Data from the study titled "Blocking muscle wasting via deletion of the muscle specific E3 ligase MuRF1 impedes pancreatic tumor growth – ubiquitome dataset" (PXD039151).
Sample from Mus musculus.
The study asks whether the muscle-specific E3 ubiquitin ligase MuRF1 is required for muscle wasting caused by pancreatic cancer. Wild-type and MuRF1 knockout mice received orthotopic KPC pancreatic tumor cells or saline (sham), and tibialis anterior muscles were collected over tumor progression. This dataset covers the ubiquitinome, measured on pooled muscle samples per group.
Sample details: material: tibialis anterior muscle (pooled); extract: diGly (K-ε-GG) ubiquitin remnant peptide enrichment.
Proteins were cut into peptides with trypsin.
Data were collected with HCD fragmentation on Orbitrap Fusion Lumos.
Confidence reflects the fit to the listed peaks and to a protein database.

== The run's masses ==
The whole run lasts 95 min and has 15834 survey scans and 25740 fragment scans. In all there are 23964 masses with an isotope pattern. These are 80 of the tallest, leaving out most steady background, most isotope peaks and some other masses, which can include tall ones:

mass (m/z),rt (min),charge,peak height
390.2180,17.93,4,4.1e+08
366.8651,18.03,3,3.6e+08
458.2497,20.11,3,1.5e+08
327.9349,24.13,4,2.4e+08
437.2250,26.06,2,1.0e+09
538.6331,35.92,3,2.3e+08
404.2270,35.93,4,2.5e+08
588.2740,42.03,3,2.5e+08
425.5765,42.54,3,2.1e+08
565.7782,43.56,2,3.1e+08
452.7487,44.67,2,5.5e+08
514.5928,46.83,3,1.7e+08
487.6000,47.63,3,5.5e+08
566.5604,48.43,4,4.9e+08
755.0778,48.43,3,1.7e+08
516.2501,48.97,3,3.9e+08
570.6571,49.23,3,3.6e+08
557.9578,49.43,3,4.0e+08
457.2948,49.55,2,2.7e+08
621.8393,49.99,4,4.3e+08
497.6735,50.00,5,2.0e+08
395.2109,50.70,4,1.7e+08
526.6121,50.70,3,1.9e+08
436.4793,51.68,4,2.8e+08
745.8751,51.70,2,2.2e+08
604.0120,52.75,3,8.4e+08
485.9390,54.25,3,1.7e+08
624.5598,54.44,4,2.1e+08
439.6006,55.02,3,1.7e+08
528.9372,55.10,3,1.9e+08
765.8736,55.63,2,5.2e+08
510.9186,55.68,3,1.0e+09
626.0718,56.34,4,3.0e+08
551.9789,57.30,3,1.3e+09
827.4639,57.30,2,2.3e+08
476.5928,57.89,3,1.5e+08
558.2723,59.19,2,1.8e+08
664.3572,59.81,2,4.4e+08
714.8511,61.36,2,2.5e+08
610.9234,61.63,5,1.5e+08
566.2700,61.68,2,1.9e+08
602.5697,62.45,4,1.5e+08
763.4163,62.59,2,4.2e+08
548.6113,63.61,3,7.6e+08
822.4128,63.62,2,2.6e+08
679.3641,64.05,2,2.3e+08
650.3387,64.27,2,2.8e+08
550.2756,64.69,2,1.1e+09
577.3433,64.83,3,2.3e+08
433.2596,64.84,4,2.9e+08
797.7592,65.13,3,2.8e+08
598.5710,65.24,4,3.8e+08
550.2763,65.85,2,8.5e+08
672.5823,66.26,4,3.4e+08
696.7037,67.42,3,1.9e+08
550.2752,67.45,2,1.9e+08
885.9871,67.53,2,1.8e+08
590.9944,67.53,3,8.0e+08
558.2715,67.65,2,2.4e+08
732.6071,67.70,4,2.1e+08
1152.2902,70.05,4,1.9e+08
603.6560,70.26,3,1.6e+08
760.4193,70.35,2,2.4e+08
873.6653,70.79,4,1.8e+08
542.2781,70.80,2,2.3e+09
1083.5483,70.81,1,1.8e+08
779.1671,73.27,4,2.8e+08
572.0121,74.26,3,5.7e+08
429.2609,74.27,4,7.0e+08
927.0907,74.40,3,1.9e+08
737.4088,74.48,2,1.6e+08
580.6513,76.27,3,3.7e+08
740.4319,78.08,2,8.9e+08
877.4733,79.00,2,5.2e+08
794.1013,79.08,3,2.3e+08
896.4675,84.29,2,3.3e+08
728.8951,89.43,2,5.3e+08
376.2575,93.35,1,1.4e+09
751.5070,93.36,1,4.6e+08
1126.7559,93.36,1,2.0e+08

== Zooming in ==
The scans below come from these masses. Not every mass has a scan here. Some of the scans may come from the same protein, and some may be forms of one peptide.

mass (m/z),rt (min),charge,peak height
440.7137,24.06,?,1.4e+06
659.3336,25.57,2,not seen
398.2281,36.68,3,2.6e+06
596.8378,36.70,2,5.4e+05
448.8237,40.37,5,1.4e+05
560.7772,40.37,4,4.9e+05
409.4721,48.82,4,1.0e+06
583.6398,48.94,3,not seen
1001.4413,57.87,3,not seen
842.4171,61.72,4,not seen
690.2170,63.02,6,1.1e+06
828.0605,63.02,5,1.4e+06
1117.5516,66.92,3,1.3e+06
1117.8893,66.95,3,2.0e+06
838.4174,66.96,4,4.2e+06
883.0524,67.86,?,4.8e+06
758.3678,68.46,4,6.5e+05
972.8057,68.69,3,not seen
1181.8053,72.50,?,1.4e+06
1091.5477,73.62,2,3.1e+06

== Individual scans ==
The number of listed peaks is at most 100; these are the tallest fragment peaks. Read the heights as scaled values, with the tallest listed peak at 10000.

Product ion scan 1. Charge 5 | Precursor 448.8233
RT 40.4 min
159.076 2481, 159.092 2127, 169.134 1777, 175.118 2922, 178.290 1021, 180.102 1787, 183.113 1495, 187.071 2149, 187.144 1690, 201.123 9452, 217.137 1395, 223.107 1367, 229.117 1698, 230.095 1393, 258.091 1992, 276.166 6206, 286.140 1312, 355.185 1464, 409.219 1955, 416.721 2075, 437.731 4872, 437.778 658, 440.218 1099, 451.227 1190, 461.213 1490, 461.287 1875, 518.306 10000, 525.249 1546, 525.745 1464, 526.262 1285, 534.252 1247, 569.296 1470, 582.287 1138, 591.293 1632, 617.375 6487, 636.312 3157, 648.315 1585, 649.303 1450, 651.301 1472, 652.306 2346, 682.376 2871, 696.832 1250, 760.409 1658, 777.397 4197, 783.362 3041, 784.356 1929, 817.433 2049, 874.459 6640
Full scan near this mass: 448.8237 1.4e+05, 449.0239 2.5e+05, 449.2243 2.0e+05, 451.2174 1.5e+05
Peak identities: a2 = 159.076, W immonium = 159.092, y1 = 175.118, b2 = 187.071, int DL-CO = 201.123, int DL = 229.117, int PC[+57.0215]-CO = 230.095, int PC[+57.0215] = 258.091, y2 = 276.166, int DLG = 286.140, y6^2 = 437.731, y3 = 518.306, y4 = 617.375, y5 = 777.397, y6 = 874.459
Best candidate: ADLGDWHKVNTEPC[+57.0215]VK[+114.0429]TR - very likely

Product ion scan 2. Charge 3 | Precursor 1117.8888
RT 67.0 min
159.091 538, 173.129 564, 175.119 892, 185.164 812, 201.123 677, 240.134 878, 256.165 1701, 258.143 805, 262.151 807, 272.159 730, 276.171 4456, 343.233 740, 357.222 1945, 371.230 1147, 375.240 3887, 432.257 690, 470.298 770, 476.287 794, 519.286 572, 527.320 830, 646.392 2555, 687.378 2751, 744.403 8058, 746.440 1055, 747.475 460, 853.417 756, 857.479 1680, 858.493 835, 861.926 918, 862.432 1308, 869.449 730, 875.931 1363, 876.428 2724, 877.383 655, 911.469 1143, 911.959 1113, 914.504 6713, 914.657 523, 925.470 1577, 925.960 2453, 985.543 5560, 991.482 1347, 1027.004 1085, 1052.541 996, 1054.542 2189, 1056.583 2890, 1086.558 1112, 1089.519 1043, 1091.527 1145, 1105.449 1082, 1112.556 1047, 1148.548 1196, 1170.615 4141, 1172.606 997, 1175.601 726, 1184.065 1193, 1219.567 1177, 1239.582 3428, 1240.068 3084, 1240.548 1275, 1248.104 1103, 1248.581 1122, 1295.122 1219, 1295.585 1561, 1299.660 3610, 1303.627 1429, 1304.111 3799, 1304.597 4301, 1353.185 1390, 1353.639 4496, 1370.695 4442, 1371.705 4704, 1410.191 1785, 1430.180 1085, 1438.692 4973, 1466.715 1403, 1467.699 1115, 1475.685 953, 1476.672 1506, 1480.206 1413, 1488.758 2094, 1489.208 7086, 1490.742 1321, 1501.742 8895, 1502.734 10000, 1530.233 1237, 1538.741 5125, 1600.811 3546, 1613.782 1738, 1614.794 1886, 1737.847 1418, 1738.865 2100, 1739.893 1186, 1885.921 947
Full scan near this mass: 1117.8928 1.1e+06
Peak identities: int VT-CO = 173.129, y1 = 175.119, int VT = 201.123, int VTG-H2O = 240.134, int VTG = 258.143, y2 = 262.151, int TGL = 272.159, b2 = 276.171, b3-H2O = 357.222, int VTGL = 371.230, b3 = 375.240, y4 = 432.257, b4 = 476.287, y5 = 519.286, b6 = 646.392, y7 = 687.378, y8 = 744.403, y9 = 857.479, y18^2 = 869.449, b15^2 = 876.428, y10 = 914.504, b16^2 = 925.960, y11 = 985.543, b17^2 = 991.482, b18^2 = 1027.004, y12 = 1056.583, b19^2 = 1091.527, b20^2 = 1148.548, y13 = 1170.615, b11 = 1175.601, b21^2 = 1184.065, b22^2 = 1219.567, y24^2 = 1239.582, b23^2 = 1248.104, y25-NH3^2 = 1295.585, y14 = 1299.660, y25^2 = 1304.111, b24^2 = 1304.597, y26^2 = 1353.639, y15 = 1370.695, y15 13C = 1371.705, y27^2 = 1410.191, y28-NH3^2 = 1430.180, y28^2 = 1438.692, b13 = 1467.699, b29-H2O^2 = 1480.206, b29^2 = 1489.208, y16 = 1501.742, y16 13C = 1502.734, y30-NH3^2 = 1530.233, y30^2 = 1538.741, y17 = 1600.811, b14 = 1614.794, y18 = 1737.847, y18 13C = 1738.865
Best candidate: FKVTGLVEGN[+0.9840]EYEFHVMAENAAGIGPASGISR - likely

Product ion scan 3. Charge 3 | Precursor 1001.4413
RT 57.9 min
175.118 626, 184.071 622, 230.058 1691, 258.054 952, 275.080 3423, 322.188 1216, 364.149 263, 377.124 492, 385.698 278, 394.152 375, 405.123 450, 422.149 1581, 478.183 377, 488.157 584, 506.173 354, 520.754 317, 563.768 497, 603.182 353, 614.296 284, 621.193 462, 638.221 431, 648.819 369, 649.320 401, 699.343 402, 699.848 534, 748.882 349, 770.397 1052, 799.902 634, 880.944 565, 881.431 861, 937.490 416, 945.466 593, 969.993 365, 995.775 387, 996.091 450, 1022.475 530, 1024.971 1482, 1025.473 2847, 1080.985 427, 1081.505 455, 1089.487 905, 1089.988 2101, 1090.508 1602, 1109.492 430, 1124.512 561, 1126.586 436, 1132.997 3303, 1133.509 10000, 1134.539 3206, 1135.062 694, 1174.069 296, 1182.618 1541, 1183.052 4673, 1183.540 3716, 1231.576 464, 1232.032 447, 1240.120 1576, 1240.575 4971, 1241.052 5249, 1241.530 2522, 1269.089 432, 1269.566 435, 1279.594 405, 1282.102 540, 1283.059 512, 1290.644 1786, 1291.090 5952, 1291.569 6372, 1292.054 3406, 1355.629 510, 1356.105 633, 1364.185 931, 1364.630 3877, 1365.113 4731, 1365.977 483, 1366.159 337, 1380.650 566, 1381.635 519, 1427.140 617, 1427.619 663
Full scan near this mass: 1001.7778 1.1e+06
Peak identities: y1 = 175.118, b2-NH3 = 258.054, b2 = 275.080, y2 = 322.188, int FTD = 364.149, y5^2 = 385.698, a3 = 394.152, b3-NH3 = 405.123, b3 = 422.149, b4-NH3 = 506.173, y9^2 = 563.768, y4 = 614.296, b5-NH3 = 621.193, b5 = 638.221, y11^2 = 648.819, y11^2 13C = 649.320, y12^2 = 699.343, y12^2 13C = 699.848, y13^2 = 748.882, y5 = 770.397, y15^2 = 880.944, y16^2 = 945.466, p-NH3^3 = 995.775, y8-NH3 = 1022.475, y17^2 = 1025.473, y18-H2O^2 = 1080.985, y18^2 = 1089.988, y9-NH3 = 1109.492, y19-H2O^2 = 1124.512, y19^2 = 1133.509, y20^2 = 1183.052, y21-NH3^2 = 1232.032, y21^2 = 1240.575, y11-NH3 = 1279.594, y22^2 = 1291.090, y23-H2O^2 = 1355.629, y23-NH3^2 = 1356.105, y23^2 = 1364.630, y12-NH3 = 1380.650
Best candidate: C[+57.0215]NFTDVSEC[+57.0215]Q[+0.9840]YTVTGLSPGDRYEFR - likely

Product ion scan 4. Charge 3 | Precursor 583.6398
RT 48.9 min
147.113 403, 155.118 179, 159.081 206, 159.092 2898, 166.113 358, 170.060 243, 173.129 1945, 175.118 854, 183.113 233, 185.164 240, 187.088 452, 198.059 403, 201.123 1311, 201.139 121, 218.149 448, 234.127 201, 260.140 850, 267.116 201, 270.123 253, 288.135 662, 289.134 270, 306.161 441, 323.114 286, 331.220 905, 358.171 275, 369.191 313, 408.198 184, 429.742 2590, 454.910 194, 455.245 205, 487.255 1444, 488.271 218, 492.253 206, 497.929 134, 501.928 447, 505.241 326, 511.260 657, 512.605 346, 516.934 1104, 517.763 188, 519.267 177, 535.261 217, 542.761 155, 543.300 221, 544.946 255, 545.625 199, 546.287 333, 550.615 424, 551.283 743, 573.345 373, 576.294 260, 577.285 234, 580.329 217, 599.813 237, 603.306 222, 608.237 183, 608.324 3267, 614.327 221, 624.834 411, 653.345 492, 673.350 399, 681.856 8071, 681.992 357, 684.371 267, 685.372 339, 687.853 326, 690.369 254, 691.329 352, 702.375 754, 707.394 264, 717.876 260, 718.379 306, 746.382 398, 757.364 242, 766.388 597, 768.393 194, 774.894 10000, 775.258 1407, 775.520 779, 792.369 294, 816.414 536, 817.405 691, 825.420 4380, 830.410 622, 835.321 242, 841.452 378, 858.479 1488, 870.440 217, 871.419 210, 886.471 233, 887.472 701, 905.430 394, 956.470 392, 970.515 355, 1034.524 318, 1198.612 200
Peak identities: W immonium = 159.092, y2^2 = 166.113, a2 = 173.129, y1 = 175.118, b2-H2O = 183.113, b2 = 201.123, int TW-CO = 260.140, int TW-H2O = 270.123, int TW = 288.135, y2 = 331.220, int K[+114.0429]D = 358.171, b3-H2O = 369.191, y7^2 = 429.742, y10^3 = 454.910, y10^3 13C = 455.245, y8^2 = 487.255, int FK[+114.0429]D = 505.241, y11^3 = 516.934, y12^3 = 550.615, y4 = 573.345, int WFK[+114.0429] = 576.294, y9-NH3^2 = 599.813, y9^2 = 608.324, y10-NH3^2 = 673.350, y10^2 = 681.856, y5-H2O = 684.371, y11-NH3^2 = 766.388, y11^2 = 774.894, y12-H2O^2 = 816.414, y12^2 = 825.420, y7-NH3 = 841.452, y7 = 858.479, y8-NH3 = 956.470, y9-NH3 = 1198.612
Best candidate: VTWFK[+114.0429]DGVEIERR - near certain

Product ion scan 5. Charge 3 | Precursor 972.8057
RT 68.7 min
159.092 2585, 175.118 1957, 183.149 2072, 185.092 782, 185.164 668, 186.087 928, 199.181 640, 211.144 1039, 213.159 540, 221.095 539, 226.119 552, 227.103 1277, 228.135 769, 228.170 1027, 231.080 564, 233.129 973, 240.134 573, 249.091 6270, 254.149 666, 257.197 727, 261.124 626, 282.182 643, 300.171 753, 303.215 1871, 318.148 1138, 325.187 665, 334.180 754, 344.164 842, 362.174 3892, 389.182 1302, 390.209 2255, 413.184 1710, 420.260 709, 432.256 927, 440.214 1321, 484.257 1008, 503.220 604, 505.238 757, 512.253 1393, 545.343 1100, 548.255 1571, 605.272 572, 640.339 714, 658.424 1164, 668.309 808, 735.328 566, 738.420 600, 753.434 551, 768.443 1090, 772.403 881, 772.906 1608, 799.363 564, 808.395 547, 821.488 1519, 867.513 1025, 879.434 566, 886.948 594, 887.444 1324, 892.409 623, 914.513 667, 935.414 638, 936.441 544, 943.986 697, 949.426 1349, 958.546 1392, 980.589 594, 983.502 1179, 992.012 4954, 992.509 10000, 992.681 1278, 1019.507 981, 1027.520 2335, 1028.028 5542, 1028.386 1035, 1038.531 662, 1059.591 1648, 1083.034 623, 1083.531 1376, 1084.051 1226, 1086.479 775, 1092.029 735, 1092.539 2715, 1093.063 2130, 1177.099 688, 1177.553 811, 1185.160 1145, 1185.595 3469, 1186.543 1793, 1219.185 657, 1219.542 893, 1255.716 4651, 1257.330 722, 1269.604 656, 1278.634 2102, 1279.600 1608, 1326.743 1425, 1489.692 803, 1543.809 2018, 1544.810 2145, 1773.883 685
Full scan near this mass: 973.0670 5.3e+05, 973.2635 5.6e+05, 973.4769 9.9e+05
Peak identities: W immonium = 159.092, y1 = 175.118, b2-CH4SO = 185.092, a2 = 221.095, b2-H2O = 231.080, b2 = 249.091, int APL = 282.182, y2 = 303.215, int PLN = 325.187, a3 = 334.180, b3-H2O = 344.164, b3 = 362.174, y3 = 432.256, int PLND = 440.214, b4-CH4SO = 484.257, y4 = 545.343, b4 = 548.255, y5 = 658.424, y13^2 = 772.403, y13^2 13C = 772.906, y6 = 821.488, y15^2 = 886.948, y7 = 958.546, y17-NH3^2 = 983.502, y17^2 = 992.012, y17^2 13C = 992.509, y18^2 = 1027.520, y18^2 13C = 1028.028, y8 = 1059.591, y19-H2O^2 = 1083.034, y19-NH3^2 = 1083.531, y19^2 = 1092.029, b20-H2O^2 = 1177.553, b20^2 = 1186.543, y10 = 1255.716, y21-NH3^2 = 1269.604, y11 = 1326.743, y13 = 1543.809, y13 13C = 1544.810
Best candidate: M[+15.9949]TLWWEAPLNDGC[+57.0215]APVTHYIIEKR - very likely

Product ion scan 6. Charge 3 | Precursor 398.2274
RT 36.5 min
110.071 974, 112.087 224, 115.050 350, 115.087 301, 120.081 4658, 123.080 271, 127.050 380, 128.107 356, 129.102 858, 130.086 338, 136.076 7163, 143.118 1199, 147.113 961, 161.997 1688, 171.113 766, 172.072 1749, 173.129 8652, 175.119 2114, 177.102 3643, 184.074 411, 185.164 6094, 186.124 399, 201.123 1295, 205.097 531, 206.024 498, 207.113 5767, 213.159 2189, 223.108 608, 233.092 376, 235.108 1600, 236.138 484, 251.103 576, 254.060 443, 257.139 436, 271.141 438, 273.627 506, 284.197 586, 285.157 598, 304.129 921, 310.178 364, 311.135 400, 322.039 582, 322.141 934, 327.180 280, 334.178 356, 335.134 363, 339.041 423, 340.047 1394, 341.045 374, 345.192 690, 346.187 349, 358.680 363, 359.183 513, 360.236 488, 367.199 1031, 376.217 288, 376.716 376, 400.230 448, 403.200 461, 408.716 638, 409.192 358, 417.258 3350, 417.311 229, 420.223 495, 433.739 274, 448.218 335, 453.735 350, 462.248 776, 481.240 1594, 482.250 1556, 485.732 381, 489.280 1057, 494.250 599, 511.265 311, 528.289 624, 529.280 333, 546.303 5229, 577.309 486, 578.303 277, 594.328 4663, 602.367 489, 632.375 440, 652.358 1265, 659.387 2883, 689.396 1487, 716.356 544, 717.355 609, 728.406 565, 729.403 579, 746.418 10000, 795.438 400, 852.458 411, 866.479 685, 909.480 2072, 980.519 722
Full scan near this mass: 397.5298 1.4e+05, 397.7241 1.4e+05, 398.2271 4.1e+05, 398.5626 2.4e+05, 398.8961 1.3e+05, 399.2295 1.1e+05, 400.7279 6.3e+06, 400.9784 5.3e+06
Peak identities: R-NH3 immonium = 112.087, Y immonium = 136.076, y1 = 175.119, a2 = 185.164, b2 = 213.159, b3 = 284.197, int AYS-H2O = 304.129, int AYS = 322.141, int VAY = 334.178, y2-NH3 = 400.230, y2 = 417.258, y7-NH3^2 = 482.250, y3-H2O = 528.289, y3-NH3 = 529.280, y3 = 546.303, y4 = 659.387, y5-H2O = 728.406, y5 = 746.418, y6 = 909.480, y7 = 980.519
Best candidate: IVAYSIEK[+114.0429]R - near certain

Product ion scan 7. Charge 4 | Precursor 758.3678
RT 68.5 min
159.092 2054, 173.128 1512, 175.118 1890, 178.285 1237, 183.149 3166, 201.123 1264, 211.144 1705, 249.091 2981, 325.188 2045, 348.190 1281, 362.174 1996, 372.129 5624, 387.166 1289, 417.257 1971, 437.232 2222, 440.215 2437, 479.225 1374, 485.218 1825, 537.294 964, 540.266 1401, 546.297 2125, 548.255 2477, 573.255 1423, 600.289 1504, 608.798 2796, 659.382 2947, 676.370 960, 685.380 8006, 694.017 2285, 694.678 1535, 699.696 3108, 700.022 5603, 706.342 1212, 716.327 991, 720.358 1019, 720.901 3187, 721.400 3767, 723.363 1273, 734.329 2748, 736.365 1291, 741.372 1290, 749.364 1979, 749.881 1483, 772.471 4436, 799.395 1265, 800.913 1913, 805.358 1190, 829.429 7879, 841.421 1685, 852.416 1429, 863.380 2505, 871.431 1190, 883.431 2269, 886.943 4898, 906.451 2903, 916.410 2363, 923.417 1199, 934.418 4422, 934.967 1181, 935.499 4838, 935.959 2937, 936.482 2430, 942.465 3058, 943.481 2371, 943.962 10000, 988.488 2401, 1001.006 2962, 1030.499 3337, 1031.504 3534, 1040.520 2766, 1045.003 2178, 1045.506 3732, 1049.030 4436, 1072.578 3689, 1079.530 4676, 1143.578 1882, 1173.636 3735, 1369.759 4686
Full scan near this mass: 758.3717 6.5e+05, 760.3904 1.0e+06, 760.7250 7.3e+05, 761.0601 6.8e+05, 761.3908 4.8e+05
Against scan 5, this peptide measures about 114.05 Da heavier. The peaks in common include scan 5's b2, b3, b4 and y1. Shifted by that mass: scan 5's y2 to 417.257, y3 to 546.297, y4 to 659.382, y5 to 772.471, y7 to 1072.578.
Peak identities: W immonium = 159.092, int VT-CO = 173.128, y1 = 175.118, int PL-CO = 183.149, int VT = 201.123, int PL = 211.144, b2 = 249.091, int PLN = 325.188, b3 = 362.174, int WEA = 387.166, y2 = 417.257, int PLND = 440.215, y3 = 546.297, b4 = 548.255, y4 = 659.382, y10-H2O^2 = 676.370, y10^2 = 685.380, y17^3 = 699.696, a5 = 706.342, b5-H2O = 716.327, y11^2 = 720.901, y11^2 13C = 721.400, y18^3 = 723.363, b5 = 734.329, y5 = 772.471, y12^2 = 800.913, y13^2 = 829.429, b6 = 863.380, y14^2 = 886.943, b7-H2O = 916.410, b7 = 934.418, y15-H2O^2 = 934.967, y15^2 = 943.962, y17-NH3^2 = 1040.520, y17^2 = 1049.030, y7 = 1072.578, y8 = 1173.636, y10 = 1369.759
Best candidate: M[+15.9949]TLWWEAPLNDGC[+57.0215]APVTHYIIEK[+114.0429]R - near certain

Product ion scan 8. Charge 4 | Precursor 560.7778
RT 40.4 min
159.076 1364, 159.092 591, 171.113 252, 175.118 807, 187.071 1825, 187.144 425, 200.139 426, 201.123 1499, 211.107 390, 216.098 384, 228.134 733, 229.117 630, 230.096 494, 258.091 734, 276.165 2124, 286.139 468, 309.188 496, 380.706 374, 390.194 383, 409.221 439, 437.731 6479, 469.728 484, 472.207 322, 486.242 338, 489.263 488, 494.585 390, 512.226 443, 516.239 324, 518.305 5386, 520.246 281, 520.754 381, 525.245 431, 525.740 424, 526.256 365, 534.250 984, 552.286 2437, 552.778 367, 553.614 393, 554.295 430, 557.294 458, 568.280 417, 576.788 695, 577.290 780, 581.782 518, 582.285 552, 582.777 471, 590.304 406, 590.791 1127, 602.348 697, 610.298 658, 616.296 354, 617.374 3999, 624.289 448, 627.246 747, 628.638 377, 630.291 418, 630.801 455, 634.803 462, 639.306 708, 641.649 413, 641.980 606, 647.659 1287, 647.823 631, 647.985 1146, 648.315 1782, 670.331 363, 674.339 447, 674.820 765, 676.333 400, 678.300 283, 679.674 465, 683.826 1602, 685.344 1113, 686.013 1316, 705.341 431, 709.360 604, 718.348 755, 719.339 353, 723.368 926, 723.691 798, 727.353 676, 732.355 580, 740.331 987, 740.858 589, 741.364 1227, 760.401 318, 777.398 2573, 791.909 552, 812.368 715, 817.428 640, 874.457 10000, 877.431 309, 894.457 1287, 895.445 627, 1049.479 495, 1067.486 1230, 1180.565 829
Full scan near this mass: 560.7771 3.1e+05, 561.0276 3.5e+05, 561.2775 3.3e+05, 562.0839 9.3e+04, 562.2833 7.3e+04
The same neutral mass as scan 1, in a different charge state and at about the same time. Recurring here: that scan's b2, y1, y2, y3, y4, y5, y6 and y6^2.
Peak identities: a2 = 159.076, W immonium = 159.092, int LG = 171.113, y1 = 175.118, b2 = 187.071, int DL-CO = 201.123, int NT = 216.098, int DL = 229.117, int PC[+57.0215]-CO = 230.096, int PC[+57.0215] = 258.091, y2 = 276.165, int DLG = 286.139, y4^2 = 309.188, y6^2 = 437.731, b5 = 472.207, y3 = 518.305, y8^2 = 552.778, y13^3 = 590.304, b11-H2O^2 = 610.298, y4 = 617.374, y14^3 = 628.638, y15^3 = 647.659, b12-H2O^2 = 674.820, b12^2 = 683.826, y16^3 = 685.344, y11^2 = 723.368, y17^3 = 723.691, b13^2 = 732.355, y5 = 777.398, y12^2 = 791.909, b14^2 = 812.368, y6 = 874.457
Best candidate: ADLGDWHKVNTEPC[+57.0215]VK[+114.0429]TR - near certain

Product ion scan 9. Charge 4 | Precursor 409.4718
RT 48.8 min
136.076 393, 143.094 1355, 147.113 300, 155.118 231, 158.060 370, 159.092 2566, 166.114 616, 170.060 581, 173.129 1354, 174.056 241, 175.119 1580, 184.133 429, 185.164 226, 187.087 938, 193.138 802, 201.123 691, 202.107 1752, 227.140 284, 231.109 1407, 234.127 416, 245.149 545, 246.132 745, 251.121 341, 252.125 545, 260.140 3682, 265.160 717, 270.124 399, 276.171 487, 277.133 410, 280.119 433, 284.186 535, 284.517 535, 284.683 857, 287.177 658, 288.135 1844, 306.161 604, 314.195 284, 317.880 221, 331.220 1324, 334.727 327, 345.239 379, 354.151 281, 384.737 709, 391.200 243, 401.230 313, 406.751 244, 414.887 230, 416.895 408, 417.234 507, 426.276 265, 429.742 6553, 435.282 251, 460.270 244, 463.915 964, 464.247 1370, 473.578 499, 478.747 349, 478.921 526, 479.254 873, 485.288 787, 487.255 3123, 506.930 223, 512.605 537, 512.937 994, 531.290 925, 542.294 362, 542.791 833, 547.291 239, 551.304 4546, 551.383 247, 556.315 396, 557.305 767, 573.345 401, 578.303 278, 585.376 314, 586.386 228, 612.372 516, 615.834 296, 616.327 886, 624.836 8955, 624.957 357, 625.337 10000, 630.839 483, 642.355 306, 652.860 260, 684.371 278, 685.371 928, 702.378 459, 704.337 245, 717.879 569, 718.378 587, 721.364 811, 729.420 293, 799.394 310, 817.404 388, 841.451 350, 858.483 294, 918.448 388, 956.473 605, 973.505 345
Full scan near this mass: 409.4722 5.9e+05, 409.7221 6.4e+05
Compared with scan 4, the neutral mass is about 114.04 Da lighter. Recurring here: that scan's b2, y1, y2, y2^2, y4, y7, y7^2 and y8^2. Moved by the same mass, divided by the ion's charge: that scan's y9^2 to 551.304, y10^2 to 624.836, y10^3 to 416.895, y11^2 to 717.879, y11^3 to 478.921.
Peak identities: W immonium = 159.092, y2^2 = 166.114, a2 = 173.129, y1 = 175.119, b2 = 201.123, int TW-CO = 260.140, int TW-H2O = 270.124, int FK = 276.171, y4^2 = 287.177, int TW = 288.135, y2-NH3 = 314.195, y2 = 331.220, int FKD = 391.200, y6^2 = 401.230, y10^3 = 416.895, y7^2 = 429.742, y3 = 460.270, y8-NH3^2 = 478.747, y11^3 = 478.921, y11^3 13C = 479.254, y8^2 = 487.255, y12^3 = 512.605, y12^3 13C = 512.937, y9-H2O^2 = 542.294, y9-NH3^2 = 542.791, y9^2 = 551.304, y4-NH3 = 556.315, y4 = 573.345, y10-H2O^2 = 615.834, y10-NH3^2 = 616.327, y10^2 = 624.836, y10^2 13C = 625.337, y5-H2O = 684.371, y5-NH3 = 685.371, y11^2 = 717.879, y11^2 13C = 718.378, y7-NH3 = 841.451, y7 = 858.483, y8-NH3 = 956.473, y8 = 973.505
Best candidate: VTWFKDGVEIERR - near certain

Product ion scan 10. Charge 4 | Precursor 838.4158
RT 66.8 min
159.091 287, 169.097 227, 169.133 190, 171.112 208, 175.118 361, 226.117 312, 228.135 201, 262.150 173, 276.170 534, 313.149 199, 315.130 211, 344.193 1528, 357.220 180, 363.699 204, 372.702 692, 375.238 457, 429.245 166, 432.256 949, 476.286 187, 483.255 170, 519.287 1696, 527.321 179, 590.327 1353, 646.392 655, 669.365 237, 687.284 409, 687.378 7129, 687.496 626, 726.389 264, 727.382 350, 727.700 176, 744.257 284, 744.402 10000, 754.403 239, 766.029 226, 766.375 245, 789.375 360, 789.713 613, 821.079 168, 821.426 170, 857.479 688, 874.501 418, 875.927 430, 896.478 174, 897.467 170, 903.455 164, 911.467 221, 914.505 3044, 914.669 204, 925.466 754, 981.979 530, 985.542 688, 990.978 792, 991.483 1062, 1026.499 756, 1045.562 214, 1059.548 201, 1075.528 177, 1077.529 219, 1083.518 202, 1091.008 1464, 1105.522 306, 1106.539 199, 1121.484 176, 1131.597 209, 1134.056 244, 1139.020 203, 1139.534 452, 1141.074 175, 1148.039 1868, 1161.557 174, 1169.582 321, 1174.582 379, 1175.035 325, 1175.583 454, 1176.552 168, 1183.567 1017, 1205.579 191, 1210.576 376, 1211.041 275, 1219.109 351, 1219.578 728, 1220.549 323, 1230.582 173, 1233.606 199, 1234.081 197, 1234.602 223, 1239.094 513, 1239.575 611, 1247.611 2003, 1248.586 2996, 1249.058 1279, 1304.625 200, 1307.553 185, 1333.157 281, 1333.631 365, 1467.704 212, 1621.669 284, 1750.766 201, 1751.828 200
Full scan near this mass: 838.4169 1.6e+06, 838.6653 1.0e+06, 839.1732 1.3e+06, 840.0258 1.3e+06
Peak identities: int PA = 169.097, int GL = 171.112, y1 = 175.118, int GPA = 226.117, int GIG = 228.135, y2 = 262.150, b2 = 276.170, int GPAS = 313.149, int AEN = 315.130, y7^2 = 344.193, y3-H2O = 357.220, y8-H2O^2 = 363.699, y8^2 = 372.702, b3 = 375.238, y9^2 = 429.245, y4 = 432.256, b4 = 476.286, y5 = 519.287, y6 = 590.327, b6 = 646.392, y7-H2O = 669.365, y7 = 687.378, y8-H2O = 726.389, y8-NH3 = 727.382, y8 = 744.402, b21^3 = 789.375, b21^3 13C = 789.713, y9 = 857.479, b8 = 874.501, b15^2 = 875.927, y10-NH3 = 897.467, y10 = 914.505, b16^2 = 925.466, b17-H2O^2 = 981.979, y11 = 985.542, b17^2 = 990.978, b17^2 13C = 991.483, b18^2 = 1026.499, b10 = 1045.562, b19^2 = 1091.008, b20-H2O^2 = 1139.020, b20-NH3^2 = 1139.534, b20^2 = 1148.039, b21-NH3^2 = 1175.035, b21^2 = 1183.567, y23^2 = 1210.576, y24-NH3^2 = 1230.582, y24^2 = 1239.094
Best candidate: FKVTGLVEGNEYEFHVMAENAAGIGPASGISR - near certain

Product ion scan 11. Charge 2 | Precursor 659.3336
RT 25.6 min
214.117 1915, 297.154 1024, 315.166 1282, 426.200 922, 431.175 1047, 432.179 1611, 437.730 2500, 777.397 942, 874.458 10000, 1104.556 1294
Against scan 1, the neutral mass is about 922.43 Da lighter. Shared peaks include that scan's y5, y6 and y6^2.
Peak identities: b2 = 214.117, b3-H2O = 297.154, b3 = 315.166, b4-H2O = 426.200, y6^2 = 437.730, y5 = 777.397, y6 = 874.458, y8 = 1104.556
Best candidate: VNTEPC[+57.0215]VK[+114.0429]TR - very likely

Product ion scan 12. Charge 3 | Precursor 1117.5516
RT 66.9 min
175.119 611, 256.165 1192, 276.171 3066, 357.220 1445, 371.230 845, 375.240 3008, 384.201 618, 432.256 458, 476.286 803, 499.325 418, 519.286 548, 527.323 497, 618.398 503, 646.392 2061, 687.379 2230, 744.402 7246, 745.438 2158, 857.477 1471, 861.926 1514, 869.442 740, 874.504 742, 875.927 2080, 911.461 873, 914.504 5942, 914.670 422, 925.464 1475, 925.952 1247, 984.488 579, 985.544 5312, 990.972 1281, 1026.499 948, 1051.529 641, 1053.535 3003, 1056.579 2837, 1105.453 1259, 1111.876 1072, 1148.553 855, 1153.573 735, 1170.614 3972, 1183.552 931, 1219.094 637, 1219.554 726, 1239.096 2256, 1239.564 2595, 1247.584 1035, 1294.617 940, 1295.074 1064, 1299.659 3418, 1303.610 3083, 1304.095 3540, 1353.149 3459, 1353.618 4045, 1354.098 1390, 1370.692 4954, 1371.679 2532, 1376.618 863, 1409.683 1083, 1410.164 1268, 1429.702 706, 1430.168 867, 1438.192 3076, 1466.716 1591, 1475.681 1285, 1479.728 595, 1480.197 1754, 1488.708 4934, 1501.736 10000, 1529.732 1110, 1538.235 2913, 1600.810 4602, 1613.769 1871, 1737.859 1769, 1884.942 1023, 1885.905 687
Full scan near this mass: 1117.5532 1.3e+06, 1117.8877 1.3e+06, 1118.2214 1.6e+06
The same neutral mass as scan 10, in a different charge state and at about the same time. Shared peaks include scan 10's y4, y5, y7, y8, y9, y10, y11 and y24^2.
Peak identities: y1 = 175.119, b2 = 276.171, y3-H2O = 357.220, int VTGL = 371.230, b3 = 375.240, int FHV = 384.201, y4 = 432.256, b4 = 476.286, y5 = 519.286, a6 = 618.398, b6 = 646.392, y7 = 687.379, y8 = 744.402, y9 = 857.477, y18^2 = 869.442, b8 = 874.504, b15^2 = 875.927, y10 = 914.504, b16^2 = 925.464, y11 = 985.544, b17^2 = 990.972, b18^2 = 1026.499, y12 = 1056.579, p-NH3^3 = 1111.876, y13 = 1170.614, b21^2 = 1183.552, b22^2 = 1219.094, y24^2 = 1239.096, b23^2 = 1247.584, y25-H2O^2 = 1294.617, y25-NH3^2 = 1295.074, y14 = 1299.659, y25^2 = 1303.610, y26^2 = 1353.149, y15 = 1370.692, y27^2 = 1409.683, y28-NH3^2 = 1429.702, y28^2 = 1438.192, b13 = 1466.716, b29-H2O^2 = 1479.728, b29-NH3^2 = 1480.197, b29^2 = 1488.708, y16 = 1501.736, y30-NH3^2 = 1529.732, y30^2 = 1538.235, y17 = 1600.810, b14 = 1613.769, y18 = 1737.859, y19 = 1884.942
Best candidate: FKVTGLVEGNEYEFHVMAENAAGIGPASGISR - near certain

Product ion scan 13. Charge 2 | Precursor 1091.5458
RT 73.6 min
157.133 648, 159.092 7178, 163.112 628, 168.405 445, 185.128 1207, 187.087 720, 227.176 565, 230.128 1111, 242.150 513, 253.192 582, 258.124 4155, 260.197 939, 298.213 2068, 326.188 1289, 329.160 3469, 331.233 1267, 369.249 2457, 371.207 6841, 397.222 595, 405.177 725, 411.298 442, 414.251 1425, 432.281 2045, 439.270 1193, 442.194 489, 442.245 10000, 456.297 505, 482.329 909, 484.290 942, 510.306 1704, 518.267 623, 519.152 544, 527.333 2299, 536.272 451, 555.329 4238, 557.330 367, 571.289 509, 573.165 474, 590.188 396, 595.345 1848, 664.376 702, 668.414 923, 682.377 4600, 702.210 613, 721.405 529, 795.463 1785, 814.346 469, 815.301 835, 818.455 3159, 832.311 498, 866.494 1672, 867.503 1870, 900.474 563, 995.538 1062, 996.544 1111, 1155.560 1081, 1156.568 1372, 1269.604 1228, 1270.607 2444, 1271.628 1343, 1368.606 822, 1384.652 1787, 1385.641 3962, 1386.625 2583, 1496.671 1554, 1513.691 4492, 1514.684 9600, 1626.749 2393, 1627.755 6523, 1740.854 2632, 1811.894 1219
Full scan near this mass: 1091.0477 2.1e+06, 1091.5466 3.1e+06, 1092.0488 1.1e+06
Peak identities: a2 = 157.133, W immonium = 159.092, b2 = 185.128, int LI = 227.176, int AW-CO = 230.128, int AW = 258.124, y2 = 260.197, int ALI = 298.213, int AWA = 329.160, y3 = 331.233, b3 = 371.207, a4 = 414.251, y4 = 432.281, b4 = 442.245, int WALI = 484.290, a5 = 527.333, b5 = 555.329, y5 = 595.345, y6-H2O = 664.376, b6 = 668.414, y6 = 682.377, y7 = 795.463, y8 = 866.494, y9 = 995.538, y9 13C = 996.544, y10 = 1155.560, y10 13C = 1156.568, y11 = 1270.607, y12-NH3 = 1368.606, y12 = 1385.641, y13-H2O = 1496.671, y13 = 1514.684, y14 = 1627.755, y15 = 1740.854, y16 = 1811.894
Best candidate: LAWALIEDN[+0.9840]C[+57.0215]EALSYTAIK - very likely

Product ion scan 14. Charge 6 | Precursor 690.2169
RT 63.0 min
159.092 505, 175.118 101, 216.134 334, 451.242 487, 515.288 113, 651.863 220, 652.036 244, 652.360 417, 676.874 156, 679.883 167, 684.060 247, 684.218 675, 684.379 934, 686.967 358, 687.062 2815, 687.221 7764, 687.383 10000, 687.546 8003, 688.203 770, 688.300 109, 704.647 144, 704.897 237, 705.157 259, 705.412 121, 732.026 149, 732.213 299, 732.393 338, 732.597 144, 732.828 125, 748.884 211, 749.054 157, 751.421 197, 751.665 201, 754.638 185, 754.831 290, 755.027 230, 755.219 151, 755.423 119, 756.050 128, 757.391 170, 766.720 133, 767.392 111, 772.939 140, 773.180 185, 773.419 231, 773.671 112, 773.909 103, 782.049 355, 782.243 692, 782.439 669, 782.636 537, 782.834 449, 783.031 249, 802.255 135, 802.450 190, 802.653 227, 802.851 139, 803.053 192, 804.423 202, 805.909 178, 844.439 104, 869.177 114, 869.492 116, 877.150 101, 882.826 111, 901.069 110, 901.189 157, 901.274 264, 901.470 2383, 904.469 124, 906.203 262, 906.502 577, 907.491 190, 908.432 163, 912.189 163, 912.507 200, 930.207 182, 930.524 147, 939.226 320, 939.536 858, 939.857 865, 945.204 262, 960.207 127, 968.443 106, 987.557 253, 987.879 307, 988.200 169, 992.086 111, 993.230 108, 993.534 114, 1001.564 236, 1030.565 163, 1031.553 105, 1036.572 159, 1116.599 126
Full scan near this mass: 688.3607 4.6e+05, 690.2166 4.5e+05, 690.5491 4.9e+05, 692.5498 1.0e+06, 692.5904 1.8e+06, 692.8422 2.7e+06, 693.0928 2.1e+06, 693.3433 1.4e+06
Peak identities: W immonium = 159.092, y1 = 175.118, y8^2 = 451.242, y9^2 = 515.288, y35^6 = 651.863, y35^6 13C = 652.036, p-NH3^6 = 687.221, p-NH3^6 13C = 687.383, p-NH3^6 13C2 = 687.546, y7 = 804.423, y8 = 901.470, b25^3 = 912.189, b26^3 = 945.204, y10 = 1116.599
Best candidate: QTHIVRAGVSIRLFIAYQGRPTPTAVWSKPDSNLSIR selected as M+1 - toss-up

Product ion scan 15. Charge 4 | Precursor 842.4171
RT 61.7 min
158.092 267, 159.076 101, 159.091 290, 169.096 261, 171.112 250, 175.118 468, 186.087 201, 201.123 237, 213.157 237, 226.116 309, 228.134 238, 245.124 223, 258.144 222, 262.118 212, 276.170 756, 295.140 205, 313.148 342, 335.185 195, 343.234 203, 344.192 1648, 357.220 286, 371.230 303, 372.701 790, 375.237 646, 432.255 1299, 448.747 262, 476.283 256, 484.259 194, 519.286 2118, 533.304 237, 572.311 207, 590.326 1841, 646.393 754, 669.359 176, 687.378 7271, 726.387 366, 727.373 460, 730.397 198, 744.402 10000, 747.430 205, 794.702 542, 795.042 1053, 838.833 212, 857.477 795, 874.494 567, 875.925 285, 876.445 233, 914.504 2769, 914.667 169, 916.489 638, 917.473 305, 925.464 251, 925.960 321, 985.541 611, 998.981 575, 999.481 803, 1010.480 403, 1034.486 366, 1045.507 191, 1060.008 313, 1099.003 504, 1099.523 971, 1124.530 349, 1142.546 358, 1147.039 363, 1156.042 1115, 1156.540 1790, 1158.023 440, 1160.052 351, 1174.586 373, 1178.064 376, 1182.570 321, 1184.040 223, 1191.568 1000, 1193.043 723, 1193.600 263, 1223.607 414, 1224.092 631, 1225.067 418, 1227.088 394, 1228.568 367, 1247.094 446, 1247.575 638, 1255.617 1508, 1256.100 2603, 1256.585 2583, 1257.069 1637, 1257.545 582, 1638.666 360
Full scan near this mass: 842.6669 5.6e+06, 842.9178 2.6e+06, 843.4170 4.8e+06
Relative to scan 10, the neutral mass is about 16.01 Da heavier. Recurring here: that scan's y6, y7, y7^2, y8, y8^2, y9, y10 and y11. Moved by the same mass, divided by the ion's charge: that scan's b17^2 to 998.981, b18^2 to 1034.486, b19^2 to 1099.003, b20^2 to 1156.042, b21^2 to 1191.568.
Peak identities: y1-NH3 = 158.092, int TG = 159.076, int PA = 169.096, int GL = 171.112, y1 = 175.118, int NA = 186.087, int VT = 201.123, int LV = 213.157, int GPA = 226.116, int GIG = 228.134, y2-NH3 = 245.124, int VTG = 258.144, b2 = 276.170, int GPAS = 313.148, y7-H2O^2 = 335.185, y7^2 = 344.192, y3-H2O = 357.220, int VTGL = 371.230, y8^2 = 372.701, b3 = 375.237, y4 = 432.255, y10-H2O^2 = 448.747, b4 = 476.283, y5 = 519.286, b5 = 533.304, y6-H2O = 572.311, y6 = 590.326, b6 = 646.393, y7-H2O = 669.359, y7 = 687.378, y8-H2O = 726.387, y8-NH3 = 727.373, y8 = 744.402, b21^3 = 794.702, b21^3 13C = 795.042, y9 = 857.477, b8 = 874.494, b15^2 = 875.925, y10 = 914.504, b16^2 = 925.464, b16^2 13C = 925.960, y11 = 985.541, b17^2 = 998.981, b17^2 13C = 999.481, b18^2 = 1034.486, b19^2 = 1099.003, b20-H2O^2 = 1147.039, b20^2 = 1156.042, b20^2 13C = 1156.540, b21-H2O^2 = 1182.570, b21^2 = 1191.568, b22^2 = 1227.088, y24^2 = 1247.094
Best candidate: FKVTGLVEGNEYEFHVM[+15.9949]AENAAGIGPASGISR - near certain

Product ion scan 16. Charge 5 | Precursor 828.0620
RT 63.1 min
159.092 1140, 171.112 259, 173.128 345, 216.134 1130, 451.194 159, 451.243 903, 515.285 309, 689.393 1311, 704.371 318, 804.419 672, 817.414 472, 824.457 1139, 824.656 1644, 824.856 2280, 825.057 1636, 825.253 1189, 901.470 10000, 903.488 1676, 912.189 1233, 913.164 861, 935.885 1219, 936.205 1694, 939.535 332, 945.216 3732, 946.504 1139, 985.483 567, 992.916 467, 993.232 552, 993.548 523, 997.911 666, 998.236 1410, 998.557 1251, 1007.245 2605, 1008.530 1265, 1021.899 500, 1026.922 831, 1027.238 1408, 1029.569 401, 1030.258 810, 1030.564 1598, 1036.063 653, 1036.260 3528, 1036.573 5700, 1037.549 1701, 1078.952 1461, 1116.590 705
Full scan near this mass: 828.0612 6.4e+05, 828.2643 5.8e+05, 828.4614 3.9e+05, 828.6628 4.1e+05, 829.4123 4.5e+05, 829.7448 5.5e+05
Peak identities: W immonium = 159.092, int AV = 171.112, int SK = 216.134, y8^2 = 451.243, y9^2 = 515.285, y6 = 689.393, y7 = 804.419, p-NH3^5 = 824.457, p-NH3^5 13C = 824.656, p-NH3^5 13C2 = 824.856, p-NH3^5 13C3 = 825.057, y8 = 901.470, b25^3 = 912.189, b26^3 = 945.216, b27^3 = 1007.245, y9 = 1029.569, y9 13C = 1030.564, b28^3 = 1036.260, b29^3 = 1078.952, y10 = 1116.590
Best candidate: QTHIVRAGVSIRLFIAYQGRPTPTAVWSKPDSNLSIR selected as M+1 - toss-up

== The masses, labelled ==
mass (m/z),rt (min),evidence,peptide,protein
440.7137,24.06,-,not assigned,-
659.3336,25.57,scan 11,VNTEPC[+57.0215]VK[+114.0429]TR,Ttn
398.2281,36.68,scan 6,IVAYSIEK[+114.0429]R,Ttn
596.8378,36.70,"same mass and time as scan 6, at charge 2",IVAYSIEK[+114.0429]R,Ttn
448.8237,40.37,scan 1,ADLGDWHKVNTEPC[+57.0215]VK[+114.0429]TR,Ttn
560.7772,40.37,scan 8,ADLGDWHKVNTEPC[+57.0215]VK[+114.0429]TR,Ttn
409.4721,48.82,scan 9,VTWFKDGVEIERR,Ttn
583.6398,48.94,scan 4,VTWFK[+114.0429]DGVEIERR,Ttn
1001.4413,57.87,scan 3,C[+57.0215]NFTDVSEC[+57.0215]Q[+0.9840]YTVTGLSPGDRYEFR (uncertain),"Ttn, if the peptide is right"
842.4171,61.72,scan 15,FKVTGLVEGNEYEFHVM[+15.9949]AENAAGIGPASGISR,Ttn
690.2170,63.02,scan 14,QTHIVRAGVSIRLFIAYQGRPTPTAVWSKPDSNLSIR selected as M+1 (uncertain),"Ttn, if the peptide is right"
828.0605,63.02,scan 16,QTHIVRAGVSIRLFIAYQGRPTPTAVWSKPDSNLSIR selected as M+1 (uncertain),"Ttn, if the peptide is right"
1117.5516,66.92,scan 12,FKVTGLVEGNEYEFHVMAENAAGIGPASGISR,Ttn
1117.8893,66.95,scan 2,FKVTGLVEGN[+0.9840]EYEFHVMAENAAGIGPASGISR (uncertain),"Ttn, if the peptide is right"
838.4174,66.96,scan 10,FKVTGLVEGNEYEFHVMAENAAGIGPASGISR,Ttn
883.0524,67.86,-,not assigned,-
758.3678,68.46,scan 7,M[+15.9949]TLWWEAPLNDGC[+57.0215]APVTHYIIEK[+114.0429]R,Ttn
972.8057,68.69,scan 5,M[+15.9949]TLWWEAPLNDGC[+57.0215]APVTHYIIEKR,Ttn
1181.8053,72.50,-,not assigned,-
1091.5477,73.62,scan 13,LAWALIEDN[+0.9840]C[+57.0215]EALSYTAIK,Ttn

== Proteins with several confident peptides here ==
- Scans 1, 4, 5, 6, 7, 8, 9, 10, 11, 12, 13 and 15: 7 peptides of Titin (Ttn, A2ASS6). These scans cover residues 29675-29683, 29779-29791, 29858-29881, 29886-29904, 30001-30032 and 30084-30101 of its 35213 residues. Scans 2, 3, 14 and 16 may belong here too.